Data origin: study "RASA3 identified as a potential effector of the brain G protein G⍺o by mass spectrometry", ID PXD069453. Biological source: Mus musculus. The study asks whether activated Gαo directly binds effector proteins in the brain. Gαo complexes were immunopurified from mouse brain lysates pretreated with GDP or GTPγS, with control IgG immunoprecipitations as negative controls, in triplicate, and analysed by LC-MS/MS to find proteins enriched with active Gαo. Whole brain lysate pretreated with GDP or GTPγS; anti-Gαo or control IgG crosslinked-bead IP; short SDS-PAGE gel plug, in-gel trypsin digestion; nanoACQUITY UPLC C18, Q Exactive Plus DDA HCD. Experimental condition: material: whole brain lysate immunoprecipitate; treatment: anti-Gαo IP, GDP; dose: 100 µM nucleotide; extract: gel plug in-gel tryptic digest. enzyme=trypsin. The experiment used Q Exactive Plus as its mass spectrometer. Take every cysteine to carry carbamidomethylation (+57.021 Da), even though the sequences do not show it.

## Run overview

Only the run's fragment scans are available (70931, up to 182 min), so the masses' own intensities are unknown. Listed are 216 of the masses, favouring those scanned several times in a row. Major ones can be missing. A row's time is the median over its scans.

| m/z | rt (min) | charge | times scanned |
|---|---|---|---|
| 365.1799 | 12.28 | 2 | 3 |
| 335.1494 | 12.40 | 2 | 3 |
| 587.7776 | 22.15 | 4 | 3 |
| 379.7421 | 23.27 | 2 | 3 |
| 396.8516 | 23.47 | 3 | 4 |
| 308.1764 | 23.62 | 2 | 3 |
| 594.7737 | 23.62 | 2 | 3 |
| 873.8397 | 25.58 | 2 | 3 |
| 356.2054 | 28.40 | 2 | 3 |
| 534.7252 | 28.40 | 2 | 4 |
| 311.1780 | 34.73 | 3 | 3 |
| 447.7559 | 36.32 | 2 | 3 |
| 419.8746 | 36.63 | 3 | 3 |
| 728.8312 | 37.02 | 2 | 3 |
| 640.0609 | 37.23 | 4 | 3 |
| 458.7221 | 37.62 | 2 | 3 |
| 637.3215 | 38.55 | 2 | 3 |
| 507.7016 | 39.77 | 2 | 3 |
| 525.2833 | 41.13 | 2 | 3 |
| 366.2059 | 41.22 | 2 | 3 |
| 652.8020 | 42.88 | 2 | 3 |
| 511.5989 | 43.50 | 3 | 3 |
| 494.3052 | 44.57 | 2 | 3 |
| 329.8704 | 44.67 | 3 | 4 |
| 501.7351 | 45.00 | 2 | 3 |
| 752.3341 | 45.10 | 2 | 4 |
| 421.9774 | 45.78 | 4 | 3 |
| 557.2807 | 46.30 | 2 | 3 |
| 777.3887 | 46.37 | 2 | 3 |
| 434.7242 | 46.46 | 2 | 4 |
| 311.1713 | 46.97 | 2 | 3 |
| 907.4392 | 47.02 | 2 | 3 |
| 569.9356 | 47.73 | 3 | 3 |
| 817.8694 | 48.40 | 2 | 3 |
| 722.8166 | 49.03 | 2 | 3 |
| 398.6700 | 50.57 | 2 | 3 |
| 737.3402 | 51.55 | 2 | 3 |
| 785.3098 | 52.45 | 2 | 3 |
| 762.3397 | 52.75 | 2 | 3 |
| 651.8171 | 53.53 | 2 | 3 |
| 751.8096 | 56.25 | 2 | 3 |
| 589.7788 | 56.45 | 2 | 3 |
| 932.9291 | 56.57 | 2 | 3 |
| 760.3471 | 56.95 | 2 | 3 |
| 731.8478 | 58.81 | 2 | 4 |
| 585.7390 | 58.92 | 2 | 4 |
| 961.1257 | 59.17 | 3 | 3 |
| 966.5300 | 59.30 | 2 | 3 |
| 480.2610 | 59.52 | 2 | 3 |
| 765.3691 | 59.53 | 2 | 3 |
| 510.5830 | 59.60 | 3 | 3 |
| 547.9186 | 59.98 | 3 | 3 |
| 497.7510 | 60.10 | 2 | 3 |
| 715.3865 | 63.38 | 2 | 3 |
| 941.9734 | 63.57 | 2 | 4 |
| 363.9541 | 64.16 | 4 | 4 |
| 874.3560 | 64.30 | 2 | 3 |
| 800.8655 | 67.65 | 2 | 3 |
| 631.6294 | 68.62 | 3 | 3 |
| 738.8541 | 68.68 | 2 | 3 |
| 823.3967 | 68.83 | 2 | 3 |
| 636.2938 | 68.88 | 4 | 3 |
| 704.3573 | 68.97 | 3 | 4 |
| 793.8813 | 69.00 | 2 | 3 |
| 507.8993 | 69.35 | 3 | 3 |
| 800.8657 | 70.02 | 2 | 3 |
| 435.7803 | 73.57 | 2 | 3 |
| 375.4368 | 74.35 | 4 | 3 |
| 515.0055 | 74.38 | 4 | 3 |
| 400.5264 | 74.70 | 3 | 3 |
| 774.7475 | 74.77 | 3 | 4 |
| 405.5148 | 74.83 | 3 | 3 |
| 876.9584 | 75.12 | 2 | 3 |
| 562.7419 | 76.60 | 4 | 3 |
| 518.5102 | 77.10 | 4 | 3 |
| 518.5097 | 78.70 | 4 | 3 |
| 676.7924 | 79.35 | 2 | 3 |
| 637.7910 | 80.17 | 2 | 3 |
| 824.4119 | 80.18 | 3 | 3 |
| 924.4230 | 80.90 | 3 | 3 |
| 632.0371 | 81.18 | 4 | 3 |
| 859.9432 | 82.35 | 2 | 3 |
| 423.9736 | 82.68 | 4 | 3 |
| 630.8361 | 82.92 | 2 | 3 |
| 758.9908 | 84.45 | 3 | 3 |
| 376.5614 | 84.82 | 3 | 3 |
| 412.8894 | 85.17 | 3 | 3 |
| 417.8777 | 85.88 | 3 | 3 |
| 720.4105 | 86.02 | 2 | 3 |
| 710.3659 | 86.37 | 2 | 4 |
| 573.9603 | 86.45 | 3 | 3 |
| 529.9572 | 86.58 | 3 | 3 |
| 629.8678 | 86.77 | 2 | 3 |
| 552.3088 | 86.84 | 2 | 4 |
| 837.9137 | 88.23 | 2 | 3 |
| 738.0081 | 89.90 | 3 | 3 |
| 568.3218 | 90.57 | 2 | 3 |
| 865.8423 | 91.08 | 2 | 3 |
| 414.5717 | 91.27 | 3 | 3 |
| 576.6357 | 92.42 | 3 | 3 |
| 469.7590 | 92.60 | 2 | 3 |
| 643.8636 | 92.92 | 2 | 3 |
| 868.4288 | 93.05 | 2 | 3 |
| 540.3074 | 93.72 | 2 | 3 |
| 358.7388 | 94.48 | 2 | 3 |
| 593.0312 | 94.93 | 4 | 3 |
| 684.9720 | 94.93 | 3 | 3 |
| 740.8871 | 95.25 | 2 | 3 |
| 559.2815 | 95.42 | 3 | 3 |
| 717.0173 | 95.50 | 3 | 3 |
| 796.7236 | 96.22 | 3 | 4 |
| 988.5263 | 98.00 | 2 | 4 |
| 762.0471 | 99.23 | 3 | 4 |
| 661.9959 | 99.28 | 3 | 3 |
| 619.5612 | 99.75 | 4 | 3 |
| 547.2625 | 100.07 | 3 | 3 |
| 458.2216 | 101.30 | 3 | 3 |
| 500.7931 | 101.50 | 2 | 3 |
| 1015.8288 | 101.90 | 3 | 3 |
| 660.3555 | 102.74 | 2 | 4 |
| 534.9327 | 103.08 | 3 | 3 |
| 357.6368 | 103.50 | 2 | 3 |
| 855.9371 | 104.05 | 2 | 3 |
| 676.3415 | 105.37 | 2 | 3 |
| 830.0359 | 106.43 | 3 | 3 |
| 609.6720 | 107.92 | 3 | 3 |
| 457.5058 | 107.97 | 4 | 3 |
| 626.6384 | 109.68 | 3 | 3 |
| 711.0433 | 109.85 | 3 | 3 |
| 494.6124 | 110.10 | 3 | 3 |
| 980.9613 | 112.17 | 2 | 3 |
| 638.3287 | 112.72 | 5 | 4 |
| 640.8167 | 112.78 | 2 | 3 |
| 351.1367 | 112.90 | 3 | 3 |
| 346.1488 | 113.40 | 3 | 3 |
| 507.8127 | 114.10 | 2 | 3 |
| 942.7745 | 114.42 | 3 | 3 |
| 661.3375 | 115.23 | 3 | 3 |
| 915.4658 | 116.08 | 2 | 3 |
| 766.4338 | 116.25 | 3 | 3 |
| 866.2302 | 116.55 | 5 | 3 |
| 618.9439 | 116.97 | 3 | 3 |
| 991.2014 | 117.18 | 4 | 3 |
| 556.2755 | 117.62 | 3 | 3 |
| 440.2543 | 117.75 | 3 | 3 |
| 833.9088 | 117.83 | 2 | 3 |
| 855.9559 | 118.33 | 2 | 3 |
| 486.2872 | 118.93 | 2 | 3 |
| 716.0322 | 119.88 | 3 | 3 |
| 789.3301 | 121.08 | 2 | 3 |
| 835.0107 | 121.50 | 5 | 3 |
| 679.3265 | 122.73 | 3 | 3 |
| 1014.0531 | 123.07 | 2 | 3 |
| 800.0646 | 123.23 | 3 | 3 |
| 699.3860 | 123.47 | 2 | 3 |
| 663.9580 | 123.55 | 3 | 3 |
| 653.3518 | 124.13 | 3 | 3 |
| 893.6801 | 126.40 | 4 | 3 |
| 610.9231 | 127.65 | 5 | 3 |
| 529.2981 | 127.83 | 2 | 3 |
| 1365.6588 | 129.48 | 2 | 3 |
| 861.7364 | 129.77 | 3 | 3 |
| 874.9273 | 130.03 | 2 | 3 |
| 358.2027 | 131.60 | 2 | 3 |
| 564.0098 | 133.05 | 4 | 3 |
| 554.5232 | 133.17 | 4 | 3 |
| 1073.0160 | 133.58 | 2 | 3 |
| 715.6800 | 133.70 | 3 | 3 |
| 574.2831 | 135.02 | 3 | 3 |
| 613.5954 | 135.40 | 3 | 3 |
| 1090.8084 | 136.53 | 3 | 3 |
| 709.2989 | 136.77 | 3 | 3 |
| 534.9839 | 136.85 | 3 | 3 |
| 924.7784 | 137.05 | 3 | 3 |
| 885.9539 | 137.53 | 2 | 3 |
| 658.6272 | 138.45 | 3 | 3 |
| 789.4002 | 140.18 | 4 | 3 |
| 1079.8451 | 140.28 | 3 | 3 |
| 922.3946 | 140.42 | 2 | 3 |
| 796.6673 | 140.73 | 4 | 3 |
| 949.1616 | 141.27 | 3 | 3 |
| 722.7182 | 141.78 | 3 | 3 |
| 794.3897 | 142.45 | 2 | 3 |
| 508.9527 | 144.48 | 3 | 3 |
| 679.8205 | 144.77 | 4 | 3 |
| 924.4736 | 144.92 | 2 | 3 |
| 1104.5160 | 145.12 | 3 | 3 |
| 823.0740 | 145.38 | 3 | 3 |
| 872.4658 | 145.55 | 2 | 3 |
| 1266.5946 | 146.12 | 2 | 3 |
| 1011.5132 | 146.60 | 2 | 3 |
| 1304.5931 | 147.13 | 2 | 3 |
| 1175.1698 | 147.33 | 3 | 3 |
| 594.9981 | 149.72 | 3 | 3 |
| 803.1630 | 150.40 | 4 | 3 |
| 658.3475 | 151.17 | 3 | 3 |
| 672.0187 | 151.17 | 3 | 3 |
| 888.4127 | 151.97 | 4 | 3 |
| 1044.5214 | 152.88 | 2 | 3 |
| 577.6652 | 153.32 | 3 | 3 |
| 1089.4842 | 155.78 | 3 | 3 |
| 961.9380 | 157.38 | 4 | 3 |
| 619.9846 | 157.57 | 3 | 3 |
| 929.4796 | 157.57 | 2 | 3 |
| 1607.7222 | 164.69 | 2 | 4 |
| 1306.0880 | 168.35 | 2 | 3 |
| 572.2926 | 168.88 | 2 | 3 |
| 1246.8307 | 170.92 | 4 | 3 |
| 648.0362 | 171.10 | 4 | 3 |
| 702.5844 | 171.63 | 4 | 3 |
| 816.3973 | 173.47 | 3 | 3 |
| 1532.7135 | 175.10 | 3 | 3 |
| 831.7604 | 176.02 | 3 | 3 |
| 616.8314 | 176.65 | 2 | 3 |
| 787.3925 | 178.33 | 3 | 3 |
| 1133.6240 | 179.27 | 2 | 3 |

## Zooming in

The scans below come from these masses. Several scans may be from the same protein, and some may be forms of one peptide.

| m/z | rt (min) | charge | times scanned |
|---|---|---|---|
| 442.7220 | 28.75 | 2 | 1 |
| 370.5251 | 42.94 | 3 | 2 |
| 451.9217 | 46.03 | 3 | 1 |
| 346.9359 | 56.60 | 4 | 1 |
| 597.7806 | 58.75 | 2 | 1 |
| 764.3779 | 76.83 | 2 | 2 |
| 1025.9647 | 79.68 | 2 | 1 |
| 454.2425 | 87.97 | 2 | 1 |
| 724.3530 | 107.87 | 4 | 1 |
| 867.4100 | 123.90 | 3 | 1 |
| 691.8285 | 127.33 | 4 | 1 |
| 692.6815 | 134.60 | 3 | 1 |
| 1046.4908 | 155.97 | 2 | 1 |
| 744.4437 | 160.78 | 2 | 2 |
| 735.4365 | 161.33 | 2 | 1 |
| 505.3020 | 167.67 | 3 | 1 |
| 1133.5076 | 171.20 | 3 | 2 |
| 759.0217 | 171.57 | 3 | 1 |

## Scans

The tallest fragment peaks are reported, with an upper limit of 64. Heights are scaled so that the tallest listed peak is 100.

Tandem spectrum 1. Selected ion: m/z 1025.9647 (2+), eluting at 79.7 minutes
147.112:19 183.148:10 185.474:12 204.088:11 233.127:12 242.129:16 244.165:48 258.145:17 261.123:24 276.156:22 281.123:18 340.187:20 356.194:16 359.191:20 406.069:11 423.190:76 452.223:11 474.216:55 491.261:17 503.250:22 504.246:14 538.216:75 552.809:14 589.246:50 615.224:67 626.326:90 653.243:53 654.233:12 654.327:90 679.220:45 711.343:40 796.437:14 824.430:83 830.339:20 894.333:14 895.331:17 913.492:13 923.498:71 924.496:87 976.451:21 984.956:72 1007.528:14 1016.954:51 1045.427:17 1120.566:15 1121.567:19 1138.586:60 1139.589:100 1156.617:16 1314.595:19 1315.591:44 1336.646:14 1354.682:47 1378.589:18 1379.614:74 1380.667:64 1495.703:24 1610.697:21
Peptide: unassigned

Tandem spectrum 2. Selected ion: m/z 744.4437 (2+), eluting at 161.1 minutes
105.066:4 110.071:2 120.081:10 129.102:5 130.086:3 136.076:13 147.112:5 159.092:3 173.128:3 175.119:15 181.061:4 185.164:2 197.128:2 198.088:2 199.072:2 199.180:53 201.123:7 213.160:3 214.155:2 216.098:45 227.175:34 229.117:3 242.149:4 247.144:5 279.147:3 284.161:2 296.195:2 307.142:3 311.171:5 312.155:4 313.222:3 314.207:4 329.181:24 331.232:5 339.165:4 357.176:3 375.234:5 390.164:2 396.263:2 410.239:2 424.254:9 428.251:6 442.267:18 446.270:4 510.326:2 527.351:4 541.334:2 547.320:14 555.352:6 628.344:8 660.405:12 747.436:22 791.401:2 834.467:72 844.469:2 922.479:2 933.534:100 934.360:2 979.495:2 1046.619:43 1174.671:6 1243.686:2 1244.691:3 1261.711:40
Peptide: LISQIVSSITASLR - 0.99
Source protein: Tubulin alpha-1C chain (Tuba1c, P68373) (or a close relative)
Fragment matches: 173.128 is int. IS-CO | 175.119 is y1 | 185.164 is int. IV-CO | 198.088 is int. SQ-H2O | 199.180 is a2 | 201.123 is int. IS | 213.160 is int. IV | 214.155 is int. QI-CO | 216.098 is int. SQ | 227.175 is b2 | 242.149 is int. QI | 296.195 is b3-H2O | 311.171 is int. ISQ-H2O | 314.207 is b3 | 329.181 is int. ISQ | 375.234 is y3 | 424.254 is b4-H2O | 428.251 is int. SQIV | 442.267 is b4 | 446.270 is y4 | 527.351 is a5 | 547.320 is y5 | 555.352 is b5 | 660.405 is y6 | 747.436 is y7 | 834.467 is y8 | 933.534 is y9 | 1046.619 is y10 | 1174.671 is y11 | 1244.691 is y12-NH3 | 1261.711 is y12

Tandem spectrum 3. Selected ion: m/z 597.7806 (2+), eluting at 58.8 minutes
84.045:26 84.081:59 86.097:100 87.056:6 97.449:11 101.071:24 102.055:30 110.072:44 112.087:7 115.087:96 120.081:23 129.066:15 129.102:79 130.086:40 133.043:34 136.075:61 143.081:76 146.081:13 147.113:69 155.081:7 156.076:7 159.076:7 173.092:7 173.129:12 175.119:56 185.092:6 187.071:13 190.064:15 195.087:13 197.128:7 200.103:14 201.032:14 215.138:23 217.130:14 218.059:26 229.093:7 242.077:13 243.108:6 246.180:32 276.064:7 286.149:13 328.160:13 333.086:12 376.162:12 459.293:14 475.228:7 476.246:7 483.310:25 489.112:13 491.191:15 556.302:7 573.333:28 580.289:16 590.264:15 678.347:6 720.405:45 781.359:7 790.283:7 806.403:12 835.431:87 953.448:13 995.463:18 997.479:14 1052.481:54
Peptide: AAGCDFNNVVK - 0.99
Source protein: 2-iminobutanoate/2-iminopropanoate deaminase (Rida, P52760)
Fragment matches: 84.081 is immonium K-NH3 | 87.056 is immonium N | 115.087 is a2 | 120.081 is immonium F | 129.102 is y1-H2O | 130.086 is y1-NH3 | 133.043 is immonium C(cam) | 143.081 is b2 | 147.113 is y1 | 200.103 is b3 | 246.180 is y2 | 328.160 is int. NNV | 333.086 is int. GCD | 376.162 is int. FNN | 459.293 is y4 | 475.228 is int. FNNV | 491.191 is int. DFNN | 573.333 is y5 | 720.405 is y6 | 835.431 is y7 | 995.463 is y8 | 1052.481 is y9

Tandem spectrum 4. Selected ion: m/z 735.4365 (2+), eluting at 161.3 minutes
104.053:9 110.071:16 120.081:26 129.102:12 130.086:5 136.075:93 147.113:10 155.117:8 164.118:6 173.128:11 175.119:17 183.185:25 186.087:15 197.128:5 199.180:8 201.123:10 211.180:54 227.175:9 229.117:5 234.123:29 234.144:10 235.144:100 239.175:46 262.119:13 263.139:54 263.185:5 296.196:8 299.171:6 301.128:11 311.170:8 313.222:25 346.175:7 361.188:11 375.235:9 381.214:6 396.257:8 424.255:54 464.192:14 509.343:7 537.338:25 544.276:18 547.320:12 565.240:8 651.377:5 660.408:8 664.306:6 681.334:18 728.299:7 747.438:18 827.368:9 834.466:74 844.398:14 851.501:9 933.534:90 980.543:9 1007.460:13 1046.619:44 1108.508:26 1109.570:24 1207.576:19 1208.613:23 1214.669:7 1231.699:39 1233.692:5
Against scan 2, the neutral mass is about 18.01 Da lighter. The peaks in common include that scan's y1, y3, y5, y6, y7, y8, y9 and y10. Moved by the same mass: scan 2's b3 to 296.196, b4 to 424.255, b5 to 537.338.
Peptide: LIS[-18.0106]QIVSSITASLR - 0.90
Source protein: Tubulin alpha-1C chain (Tuba1c, P68373) (or a close relative)
Fragment matches: 175.119 is y1 | 199.180 is a2 | 227.175 is b2 | 296.196 is b3 | 311.170 is int. IS[-18.0106]Q | 375.235 is y3 | 396.257 is a4 | 424.255 is b4 | 509.343 is a5 | 537.338 is b5 | 547.320 is y5 | 660.408 is y6 | 747.438 is y7 | 834.466 is y8 | 933.534 is y9 | 1046.619 is y10

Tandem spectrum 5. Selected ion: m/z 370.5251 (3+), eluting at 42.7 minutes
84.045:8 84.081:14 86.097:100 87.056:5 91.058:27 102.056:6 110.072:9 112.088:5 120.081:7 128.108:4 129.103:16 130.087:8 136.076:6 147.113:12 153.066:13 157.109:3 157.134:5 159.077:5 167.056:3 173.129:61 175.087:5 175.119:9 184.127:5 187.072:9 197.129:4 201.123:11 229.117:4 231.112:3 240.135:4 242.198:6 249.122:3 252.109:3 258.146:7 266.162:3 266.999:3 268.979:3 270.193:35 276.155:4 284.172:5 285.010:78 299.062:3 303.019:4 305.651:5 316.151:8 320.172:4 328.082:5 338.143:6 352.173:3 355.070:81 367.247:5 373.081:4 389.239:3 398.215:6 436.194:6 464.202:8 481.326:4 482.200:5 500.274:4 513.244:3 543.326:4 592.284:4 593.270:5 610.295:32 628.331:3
Peptide: SLDAIPDNHK - 0.99
Source protein: F-actin-capping protein subunit beta (Capzb, P47757)
Fragment matches: 84.081 is immonium K-NH3 | 86.097 is immonium L/I | 87.056 is immonium N | 110.072 is immonium H | 129.103 is y1-H2O | 130.087 is y1-NH3 | 147.113 is y1 | 173.129 is a2 | 201.123 is b2 | 266.162 is y2-H2O | 284.172 is y2 | 305.651 is y5++ | 316.151 is b3 | 398.215 is y3 | 500.274 is b5 | 513.244 is y4 | 592.284 is y5-H2O | 593.270 is y5-NH3 | 610.295 is y5

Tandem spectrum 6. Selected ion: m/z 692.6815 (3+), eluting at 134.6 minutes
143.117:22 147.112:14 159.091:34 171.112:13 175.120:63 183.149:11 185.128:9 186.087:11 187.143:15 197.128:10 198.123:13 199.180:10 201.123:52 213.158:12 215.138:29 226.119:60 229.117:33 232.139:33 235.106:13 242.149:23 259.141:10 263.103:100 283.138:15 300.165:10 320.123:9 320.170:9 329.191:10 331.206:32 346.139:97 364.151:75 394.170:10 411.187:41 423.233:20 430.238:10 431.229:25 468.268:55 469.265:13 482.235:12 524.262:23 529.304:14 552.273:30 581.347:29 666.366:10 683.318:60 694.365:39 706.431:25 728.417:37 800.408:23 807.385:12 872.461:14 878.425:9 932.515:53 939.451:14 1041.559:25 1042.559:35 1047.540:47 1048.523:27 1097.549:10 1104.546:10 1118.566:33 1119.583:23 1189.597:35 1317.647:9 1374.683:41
Peptide: FDTLPQGQAADGFFLHVGR - 0.99
Source protein: Calmodulin-regulated spectrin-associated protein 1 (Camsap1, A2AHC3)
Fragment matches: 175.120 is y1 | 186.087 is int. QG | 187.143 is int. TL-CO | 197.128 is int. TL-H2O | 215.138 is int. TL | 226.119 is y4-NH3++ | 232.139 is y2 | 235.106 is a2 | 263.103 is b2 | 283.138 is int. PQG | 320.123 is int. DGF | 331.206 is y3 | 346.139 is b3-H2O | 364.151 is b3 | 468.268 is y4 | 482.235 is int. PQGQA | 524.262 is y9++ | 581.347 is y5 | 728.417 is y6 | 800.408 is y15++ | 932.515 is y8 | 1047.540 is y9 | 1118.566 is y10 | 1189.597 is y11 | 1317.647 is y12 | 1374.683 is y13
Another precursor seems to contribute: DLIGIDNLVTPGR (2+), giving 229.117 is b2 | 329.191 is y3 | 430.238 is y4 | 529.304 is y5 | 1041.559 is y10

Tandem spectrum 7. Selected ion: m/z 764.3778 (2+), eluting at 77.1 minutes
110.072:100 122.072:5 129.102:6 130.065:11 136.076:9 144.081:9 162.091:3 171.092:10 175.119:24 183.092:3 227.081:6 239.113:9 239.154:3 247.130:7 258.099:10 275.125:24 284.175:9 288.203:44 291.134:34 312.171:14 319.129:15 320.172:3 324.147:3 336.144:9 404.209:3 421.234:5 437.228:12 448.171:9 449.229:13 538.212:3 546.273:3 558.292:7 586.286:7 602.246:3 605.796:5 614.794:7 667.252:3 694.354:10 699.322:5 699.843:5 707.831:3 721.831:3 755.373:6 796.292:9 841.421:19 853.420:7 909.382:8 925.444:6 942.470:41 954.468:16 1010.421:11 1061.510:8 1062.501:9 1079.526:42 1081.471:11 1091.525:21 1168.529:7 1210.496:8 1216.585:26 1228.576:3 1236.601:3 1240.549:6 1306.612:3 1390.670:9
Peptide: IWYHSFYNELR - 0.60; else IWHYSFYNELR - 0.10
Fragment matches, taking the likeliest candidate: 110.072 is immonium H | 136.076 is immonium Y | 175.119 is y1 | 288.203 is y2 | 614.794 is y9++ | 694.354 is y5 | 699.322 is y10-NH3++ | 707.831 is y10++ | 755.373 is p-H2O++ | 841.421 is y6 | 1228.576 is y9 | 1240.549 is b9

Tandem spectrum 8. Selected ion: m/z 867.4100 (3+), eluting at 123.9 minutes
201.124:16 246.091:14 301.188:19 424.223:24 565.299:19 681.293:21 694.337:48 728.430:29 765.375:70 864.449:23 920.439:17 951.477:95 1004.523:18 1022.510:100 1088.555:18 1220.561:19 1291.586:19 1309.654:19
Peptide: STDRDWETASAASSLASVAEYTGPK - 0.90
Source protein: Calmodulin-regulated spectrin-associated protein 1 (Camsap1, A2AHC3)
Fragment matches: 201.124 is int. SL | 301.188 is y3 | 565.299 is y5 | 681.293 is b13-NH3++ | 694.337 is y6 | 765.375 is y7 | 864.449 is y8 | 920.439 is y19++ | 951.477 is y9 | 1004.523 is y10-H2O | 1022.510 is y10 | 1309.654 is y13

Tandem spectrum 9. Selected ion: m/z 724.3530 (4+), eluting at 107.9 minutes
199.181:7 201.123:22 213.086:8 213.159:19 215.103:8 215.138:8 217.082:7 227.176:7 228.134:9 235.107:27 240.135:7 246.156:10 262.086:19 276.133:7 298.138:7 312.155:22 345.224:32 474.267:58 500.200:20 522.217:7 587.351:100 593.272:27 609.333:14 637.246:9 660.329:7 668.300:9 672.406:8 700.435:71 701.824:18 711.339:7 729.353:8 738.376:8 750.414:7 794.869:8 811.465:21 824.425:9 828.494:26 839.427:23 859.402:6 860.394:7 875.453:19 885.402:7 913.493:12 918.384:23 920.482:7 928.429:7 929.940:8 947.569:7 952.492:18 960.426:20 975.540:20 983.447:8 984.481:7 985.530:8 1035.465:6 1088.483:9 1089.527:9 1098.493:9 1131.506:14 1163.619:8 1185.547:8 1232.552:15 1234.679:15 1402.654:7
Peptide: IM[+15.9949]EFHHSHVGQTPAESDFQLLEVAR - 0.90
Source protein: FERM, ARHGEF and pleckstrin domain-containing protein 1 (Farp1, F8VPU2)
Fragment matches: 199.181 is int. LL-CO | 217.082 is int. ES | 227.176 is int. LL | 246.156 is y2 | 276.133 is int. FQ | 298.138 is int. PAE | 345.224 is y3 | 474.267 is y4 | 500.200 is int. PAESD | 587.351 is y5 | 700.435 is y6 | 701.824 is b12-H2O++ | 794.869 is b14++ | 811.465 is y7-NH3 | 828.494 is y7 | 960.426 is b17++

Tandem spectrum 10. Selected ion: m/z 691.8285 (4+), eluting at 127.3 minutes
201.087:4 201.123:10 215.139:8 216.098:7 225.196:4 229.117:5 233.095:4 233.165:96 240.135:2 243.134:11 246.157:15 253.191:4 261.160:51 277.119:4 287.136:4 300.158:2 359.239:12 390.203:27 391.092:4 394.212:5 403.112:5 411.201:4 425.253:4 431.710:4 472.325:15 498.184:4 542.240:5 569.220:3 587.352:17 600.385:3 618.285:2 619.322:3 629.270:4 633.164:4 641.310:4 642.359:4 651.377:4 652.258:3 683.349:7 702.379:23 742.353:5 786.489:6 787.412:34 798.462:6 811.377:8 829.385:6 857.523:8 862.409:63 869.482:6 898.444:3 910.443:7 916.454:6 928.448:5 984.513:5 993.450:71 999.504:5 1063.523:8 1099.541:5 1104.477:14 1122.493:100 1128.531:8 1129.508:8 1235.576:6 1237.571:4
Peptide: AYHEQLTVAEITNACFEPANQMVK - 0.90
Source protein: Tubulin alpha-1C chain (Tuba1c, P68373)
Fragment matches: 394.212 is y7++ | 619.322 is y5 | 629.270 is b5 | 742.353 is b6 | 787.412 is y7 | 916.454 is y8 | 1063.523 is y9

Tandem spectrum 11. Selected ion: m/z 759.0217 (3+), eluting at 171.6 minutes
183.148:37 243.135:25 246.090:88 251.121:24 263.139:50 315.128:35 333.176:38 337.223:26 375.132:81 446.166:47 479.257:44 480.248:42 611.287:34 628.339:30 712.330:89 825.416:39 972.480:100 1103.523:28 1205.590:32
Peptide: MNEAPGPINFTMFLTMFGEK - 0.99
Source protein: Myosin regulatory light chain 12B (Myl12b, Q3THE2) (or a close relative)
Fragment matches: 246.090 is b2 | 315.128 is int. NEA | 333.176 is y3 | 375.132 is b3 | 446.166 is b4 | 479.257 is int. PGPIN | 480.248 is y4 | 611.287 is y5 | 712.330 is y6 | 825.416 is y7 | 972.480 is y8 | 1103.523 is y9

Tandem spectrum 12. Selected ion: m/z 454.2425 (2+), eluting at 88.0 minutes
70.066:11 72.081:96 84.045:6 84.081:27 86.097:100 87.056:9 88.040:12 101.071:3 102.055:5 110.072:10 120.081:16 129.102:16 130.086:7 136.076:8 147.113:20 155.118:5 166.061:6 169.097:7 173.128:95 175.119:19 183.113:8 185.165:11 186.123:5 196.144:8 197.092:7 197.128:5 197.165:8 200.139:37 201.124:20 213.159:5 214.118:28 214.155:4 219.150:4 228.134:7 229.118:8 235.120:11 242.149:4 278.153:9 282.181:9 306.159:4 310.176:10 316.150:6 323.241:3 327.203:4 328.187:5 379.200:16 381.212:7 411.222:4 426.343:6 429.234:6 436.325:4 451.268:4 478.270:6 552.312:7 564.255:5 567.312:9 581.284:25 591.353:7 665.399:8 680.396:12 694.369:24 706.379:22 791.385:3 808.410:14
Peptide: VNIQFMR - 0.98
Source protein: Rab11 family-interacting protein 2 (Rab11fip2, G3XA57)
Fragment matches: 72.081 is immonium V | 84.045 is immonium Q-NH3 | 86.097 is immonium L/I | 87.056 is immonium N | 101.071 is immonium Q | 120.081 is immonium F | 175.119 is y1 | 186.123 is a2 | 197.092 is b2-NH3 | 200.139 is int. NI-CO | 214.118 is b2 | 214.155 is int. IQ-CO | 228.134 is int. NI | 242.149 is int. IQ | 306.159 is y2 | 310.176 is b3-NH3 | 327.203 is b3 | 564.255 is y4-NH3 | 581.284 is y4 | 694.369 is y5 | 791.385 is y6-NH3 | 808.410 is y6
Another precursor seems to contribute: SLDLVTMK (2+), giving 147.113 is y1 | 201.124 is b2 | 278.153 is y2 | 316.150 is b3 | 379.200 is y3 | 429.234 is b4 | 478.270 is y4 | 591.353 is y5 | 706.379 is y6

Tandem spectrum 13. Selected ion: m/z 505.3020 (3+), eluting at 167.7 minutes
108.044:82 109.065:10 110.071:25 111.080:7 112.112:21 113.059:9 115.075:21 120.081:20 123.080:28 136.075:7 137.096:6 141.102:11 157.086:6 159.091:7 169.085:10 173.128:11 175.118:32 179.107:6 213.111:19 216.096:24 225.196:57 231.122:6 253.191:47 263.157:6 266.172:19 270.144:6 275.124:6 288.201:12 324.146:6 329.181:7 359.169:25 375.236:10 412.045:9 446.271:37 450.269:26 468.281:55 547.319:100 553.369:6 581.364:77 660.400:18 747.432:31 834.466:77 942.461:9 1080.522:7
Relative to scan 2, the neutral mass is about 26.01 Da heavier. Recurring here: scan 2's y1, y3, y4, y5, y6, y7 and y8. Shifted by that mass: that scan's b2 to 253.191, b4 to 468.281, b5 to 581.364.
Peptide: [+26.0157]-LISQIVSSITASLR - 0.90
Source protein: Tubulin alpha-1C chain (Tuba1c, P68373) (or a close relative)
Fragment matches: 112.112 is a1 | 175.118 is y1 | 216.096 is int. SQ | 225.196 is a2 | 253.191 is b2 | 288.201 is y2 | 329.181 is int. ISQ | 375.236 is y3 | 446.271 is y4 | 450.269 is b4-H2O | 468.281 is b4 | 547.319 is y5 | 553.369 is a5 | 581.364 is b5 | 660.400 is y6 | 747.432 is y7 | 834.466 is y8

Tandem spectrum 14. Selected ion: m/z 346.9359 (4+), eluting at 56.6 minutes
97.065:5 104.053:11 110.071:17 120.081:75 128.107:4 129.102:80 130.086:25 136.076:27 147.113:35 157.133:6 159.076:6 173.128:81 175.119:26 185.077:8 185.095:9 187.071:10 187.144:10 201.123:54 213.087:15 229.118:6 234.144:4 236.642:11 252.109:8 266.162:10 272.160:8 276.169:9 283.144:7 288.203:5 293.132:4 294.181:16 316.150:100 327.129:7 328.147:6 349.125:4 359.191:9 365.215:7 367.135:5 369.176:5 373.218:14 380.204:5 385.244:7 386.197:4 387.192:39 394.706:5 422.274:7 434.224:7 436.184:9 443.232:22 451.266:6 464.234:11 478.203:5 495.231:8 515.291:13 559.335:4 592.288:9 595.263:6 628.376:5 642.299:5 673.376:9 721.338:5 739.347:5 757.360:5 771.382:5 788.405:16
Relative to scan 5, this peptide measures about 275.16 Da heavier. Recurring here: scan 5's b2, b3 and y1. Shifted by that mass, divided by the ion's charge: that scan's y2 to 559.335 (y4 here), y3 to 673.376 (y5 here), y4 to 788.405 (y6 here), y5++ to 443.232 (y7++ here).
Peptide: SLDAIPDNHKFK - 0.99
Source protein: F-actin-capping protein subunit beta (Capzb, P47757)
Fragment matches: 110.071 is immonium H | 120.081 is immonium F | 129.102 is y1-H2O | 130.086 is y1-NH3 | 147.113 is y1 | 159.076 is int. DA-CO | 173.128 is a2 | 187.071 is int. DA | 201.123 is b2 | 213.087 is int. PD | 229.118 is int. LD | 252.109 is int. NH | 266.162 is int. HK | 276.169 is y2-H2O | 294.181 is y2 | 316.150 is b3 | 327.129 is int. PDN | 367.135 is int. DNH | 369.176 is b4-H2O | 380.204 is int. NHK | 394.706 is y6++ | 422.274 is y3 | 434.224 is y7-H2O++ | 443.232 is y7++ | 495.231 is int. DNHK | 559.335 is y4 | 673.376 is y5 | 739.347 is int. PDNHKF | 771.382 is y6-NH3 | 788.405 is y6

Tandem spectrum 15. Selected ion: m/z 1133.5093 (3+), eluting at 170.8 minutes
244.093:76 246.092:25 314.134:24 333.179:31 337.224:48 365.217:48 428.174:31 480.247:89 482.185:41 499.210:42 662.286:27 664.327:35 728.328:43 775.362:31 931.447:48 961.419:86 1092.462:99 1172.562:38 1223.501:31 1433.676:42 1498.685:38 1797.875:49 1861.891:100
Peptide: NPTDAYLDAMMNEAPGPINFTM[+15.9949]FLTM[+15.9949]FGEK - 0.90
Source protein: Myosin regulatory light chain 12B (Myl12b, Q3THE2)
Fragment matches: 244.093 is int. NE | 246.092 is int. MN | 314.134 is int. PTD | 333.179 is y3 | 365.217 is int. PGPI | 428.174 is b4 | 480.247 is y4 | 482.185 is b5-NH3 | 499.210 is b5 | 662.286 is b6 | 664.327 is y6-CH4SO | 728.328 is y6 | 775.362 is b7 | 931.447 is y16++ | 961.419 is b9 | 1092.462 is b10 | 1172.562 is y10-CH4SO | 1223.501 is b11 | 1433.676 is y12-CH4SO | 1861.891 is y16

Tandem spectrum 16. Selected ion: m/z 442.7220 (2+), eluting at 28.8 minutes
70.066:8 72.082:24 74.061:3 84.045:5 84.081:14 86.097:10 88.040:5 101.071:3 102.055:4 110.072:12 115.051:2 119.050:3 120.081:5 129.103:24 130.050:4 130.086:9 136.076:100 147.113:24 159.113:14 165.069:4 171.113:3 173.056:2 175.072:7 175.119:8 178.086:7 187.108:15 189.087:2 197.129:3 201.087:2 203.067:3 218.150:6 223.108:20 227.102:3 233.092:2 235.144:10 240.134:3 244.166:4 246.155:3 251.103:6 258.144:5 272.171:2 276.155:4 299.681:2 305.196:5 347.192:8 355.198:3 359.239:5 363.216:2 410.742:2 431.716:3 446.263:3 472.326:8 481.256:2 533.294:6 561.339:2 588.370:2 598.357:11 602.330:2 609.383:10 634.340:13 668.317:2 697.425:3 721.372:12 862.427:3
Peptide: YSTSVAEK - 0.99
Source protein: Rab11 family-interacting protein 2 (Rab11fip2, G3XA57)
Fragment matches: 72.082 is immonium V | 74.061 is immonium T | 84.045 is immonium E-H2O | 84.081 is immonium K-NH3 | 102.055 is immonium E | 129.103 is y1-H2O | 130.086 is y1-NH3 | 136.076 is immonium Y | 147.113 is y1 | 159.113 is int. SV-CO | 171.113 is int. VA | 187.108 is int. SV | 189.087 is int. ST | 201.087 is int. AE | 223.108 is a2 | 233.092 is b2-H2O | 251.103 is b2 | 258.144 is y2-H2O | 276.155 is y2 | 347.192 is y3 | 446.263 is y4 | 533.294 is y5 | 634.340 is y6 | 721.372 is y7

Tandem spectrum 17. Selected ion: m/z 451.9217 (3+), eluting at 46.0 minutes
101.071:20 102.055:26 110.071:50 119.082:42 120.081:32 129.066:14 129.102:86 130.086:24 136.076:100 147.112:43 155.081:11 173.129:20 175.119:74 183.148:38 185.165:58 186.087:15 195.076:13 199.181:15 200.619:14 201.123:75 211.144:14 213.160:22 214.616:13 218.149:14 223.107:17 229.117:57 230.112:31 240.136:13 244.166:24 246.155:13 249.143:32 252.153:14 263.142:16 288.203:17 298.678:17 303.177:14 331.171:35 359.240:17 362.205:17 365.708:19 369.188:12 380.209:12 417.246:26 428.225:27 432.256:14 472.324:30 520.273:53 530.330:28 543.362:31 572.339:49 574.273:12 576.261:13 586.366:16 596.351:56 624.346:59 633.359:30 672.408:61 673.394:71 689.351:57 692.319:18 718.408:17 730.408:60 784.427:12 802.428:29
Peptide: SSRPPVPISNATK - 0.98
Source protein: Calmodulin-regulated spectrin-associated protein 1 (Camsap1, A2AHC3)
Fragment matches: 129.102 is y1-H2O | 130.086 is y1-NH3 | 147.112 is y1 | 214.616 is b4++ | 263.142 is b5++ | 303.177 is a3 | 331.171 is b3 | 365.708 is y7++ | 428.225 is b4 | 520.273 is y5 | 596.351 is a6 | 624.346 is b6 | 633.359 is y6 | 730.408 is y7

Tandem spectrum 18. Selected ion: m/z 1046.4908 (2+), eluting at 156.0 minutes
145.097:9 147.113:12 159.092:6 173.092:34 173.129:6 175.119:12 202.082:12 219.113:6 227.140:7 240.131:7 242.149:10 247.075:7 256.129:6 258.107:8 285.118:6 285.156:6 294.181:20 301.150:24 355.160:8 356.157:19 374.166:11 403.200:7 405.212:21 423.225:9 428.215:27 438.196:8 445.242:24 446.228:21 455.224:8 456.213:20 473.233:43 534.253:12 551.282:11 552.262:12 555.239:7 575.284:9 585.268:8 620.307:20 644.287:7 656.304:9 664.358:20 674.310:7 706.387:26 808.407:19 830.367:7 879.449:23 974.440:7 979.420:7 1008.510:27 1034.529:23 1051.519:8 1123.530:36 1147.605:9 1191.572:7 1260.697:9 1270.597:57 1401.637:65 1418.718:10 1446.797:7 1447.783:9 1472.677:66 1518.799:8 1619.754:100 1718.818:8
Peptide: ATSNVFAMFDQ[+0.9840]SQIQEFK - 0.95
Source protein: Myosin regulatory light chain 12B (Myl12b, Q3THE2) (or a close relative)
Fragment matches: 145.097 is a2 | 147.113 is y1 | 173.092 is b2 | 202.082 is int. SN | 219.113 is int. FA | 242.149 is int. QI | 258.107 is int. QE | 294.181 is y2 | 301.150 is int. SNV | 356.157 is b4-H2O | 374.166 is b4 | 405.212 is y3-H2O | 423.225 is y3 | 445.242 is a5 | 455.224 is b5-H2O | 456.213 is b5-NH3 | 473.233 is b5 | 534.253 is y4-NH3 | 551.282 is y4 | 620.307 is b6 | 664.358 is y5 | 674.310 is b7-NH3 | 879.449 is y7 | 1008.510 is y8 | 1123.530 is y9 | 1270.597 is y10 | 1401.637 is y11 | 1472.677 is y12 | 1619.754 is y13 | 1718.818 is y14

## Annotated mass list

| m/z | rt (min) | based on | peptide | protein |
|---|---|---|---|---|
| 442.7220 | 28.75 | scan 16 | YSTSVAEK | Rab11fip2 |
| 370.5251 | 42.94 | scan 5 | SLDAIPDNHK | Capzb |
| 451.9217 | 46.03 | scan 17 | SSRPPVPISNATK | Camsap1 |
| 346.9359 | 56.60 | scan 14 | SLDAIPDNHKFK | Capzb |
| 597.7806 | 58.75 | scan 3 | AAGCDFNNVVK | Rida |
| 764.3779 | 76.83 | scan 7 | IWYHSFYNELR (uncertain) | - |
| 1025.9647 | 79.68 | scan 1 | unknown | - |
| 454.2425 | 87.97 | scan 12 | VNIQFMR | Rab11fip2 |
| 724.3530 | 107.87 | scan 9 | IM[+15.9949]EFHHSHVGQTPAESDFQLLEVAR | Farp1 |
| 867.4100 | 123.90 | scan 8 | STDRDWETASAASSLASVAEYTGPK | Camsap1 |
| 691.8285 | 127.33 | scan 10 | AYHEQLTVAEITNACFEPANQMVK | Tuba1c |
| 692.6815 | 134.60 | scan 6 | FDTLPQGQAADGFFLHVGR | Camsap1 |
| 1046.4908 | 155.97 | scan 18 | ATSNVFAMFDQ[+0.9840]SQIQEFK | Myl12b (or a close relative) |
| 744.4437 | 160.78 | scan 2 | LISQIVSSITASLR | Tuba1c (or a close relative) |
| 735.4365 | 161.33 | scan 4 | LIS[-18.0106]QIVSSITASLR | Tuba1c (or a close relative) |
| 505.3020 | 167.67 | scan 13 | [+26.0157]-LISQIVSSITASLR | Tuba1c (or a close relative) |
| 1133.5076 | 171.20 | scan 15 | NPTDAYLDAMMNEAPGPINFTM[+15.9949]FLTM[+15.9949]FGEK | Myl12b |
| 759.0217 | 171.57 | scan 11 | MNEAPGPINFTMFLTMFGEK | Myl12b (or a close relative) |

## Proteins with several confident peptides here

- Scans 2, 4, 10 and 13: 2 peptides of Tubulin alpha-1C chain (Tuba1c, P68373). These scans cover residues 230-243 and 281-304 of its 449 residues. 1 of the peptides could also come from a close relative.
- Scans 5 and 14: 2 peptides of F-actin-capping protein subunit beta (Capzb, P47757). These scans cover residues 245-256 of its 277 residues.
- Scans 6, 8 and 17: 3 peptides of Calmodulin-regulated spectrin-associated protein 1 (Camsap1, A2AHC3). These scans cover residues 356-368, 686-704 and 1421-1445 of its 1581 residues.
- Scans 11, 15 and 18: 3 peptides of Myosin regulatory light chain 12B (Myl12b, Q3THE2). These scans cover residues 18-35 and 64-93 of its 172 residues. 2 of the peptides could also come from a close relative.
- Scans 12 and 16: 2 peptides of Rab11 family-interacting protein 2 (Rab11fip2, G3XA57). These scans cover residues 47-54 and 138-144 of its 512 residues.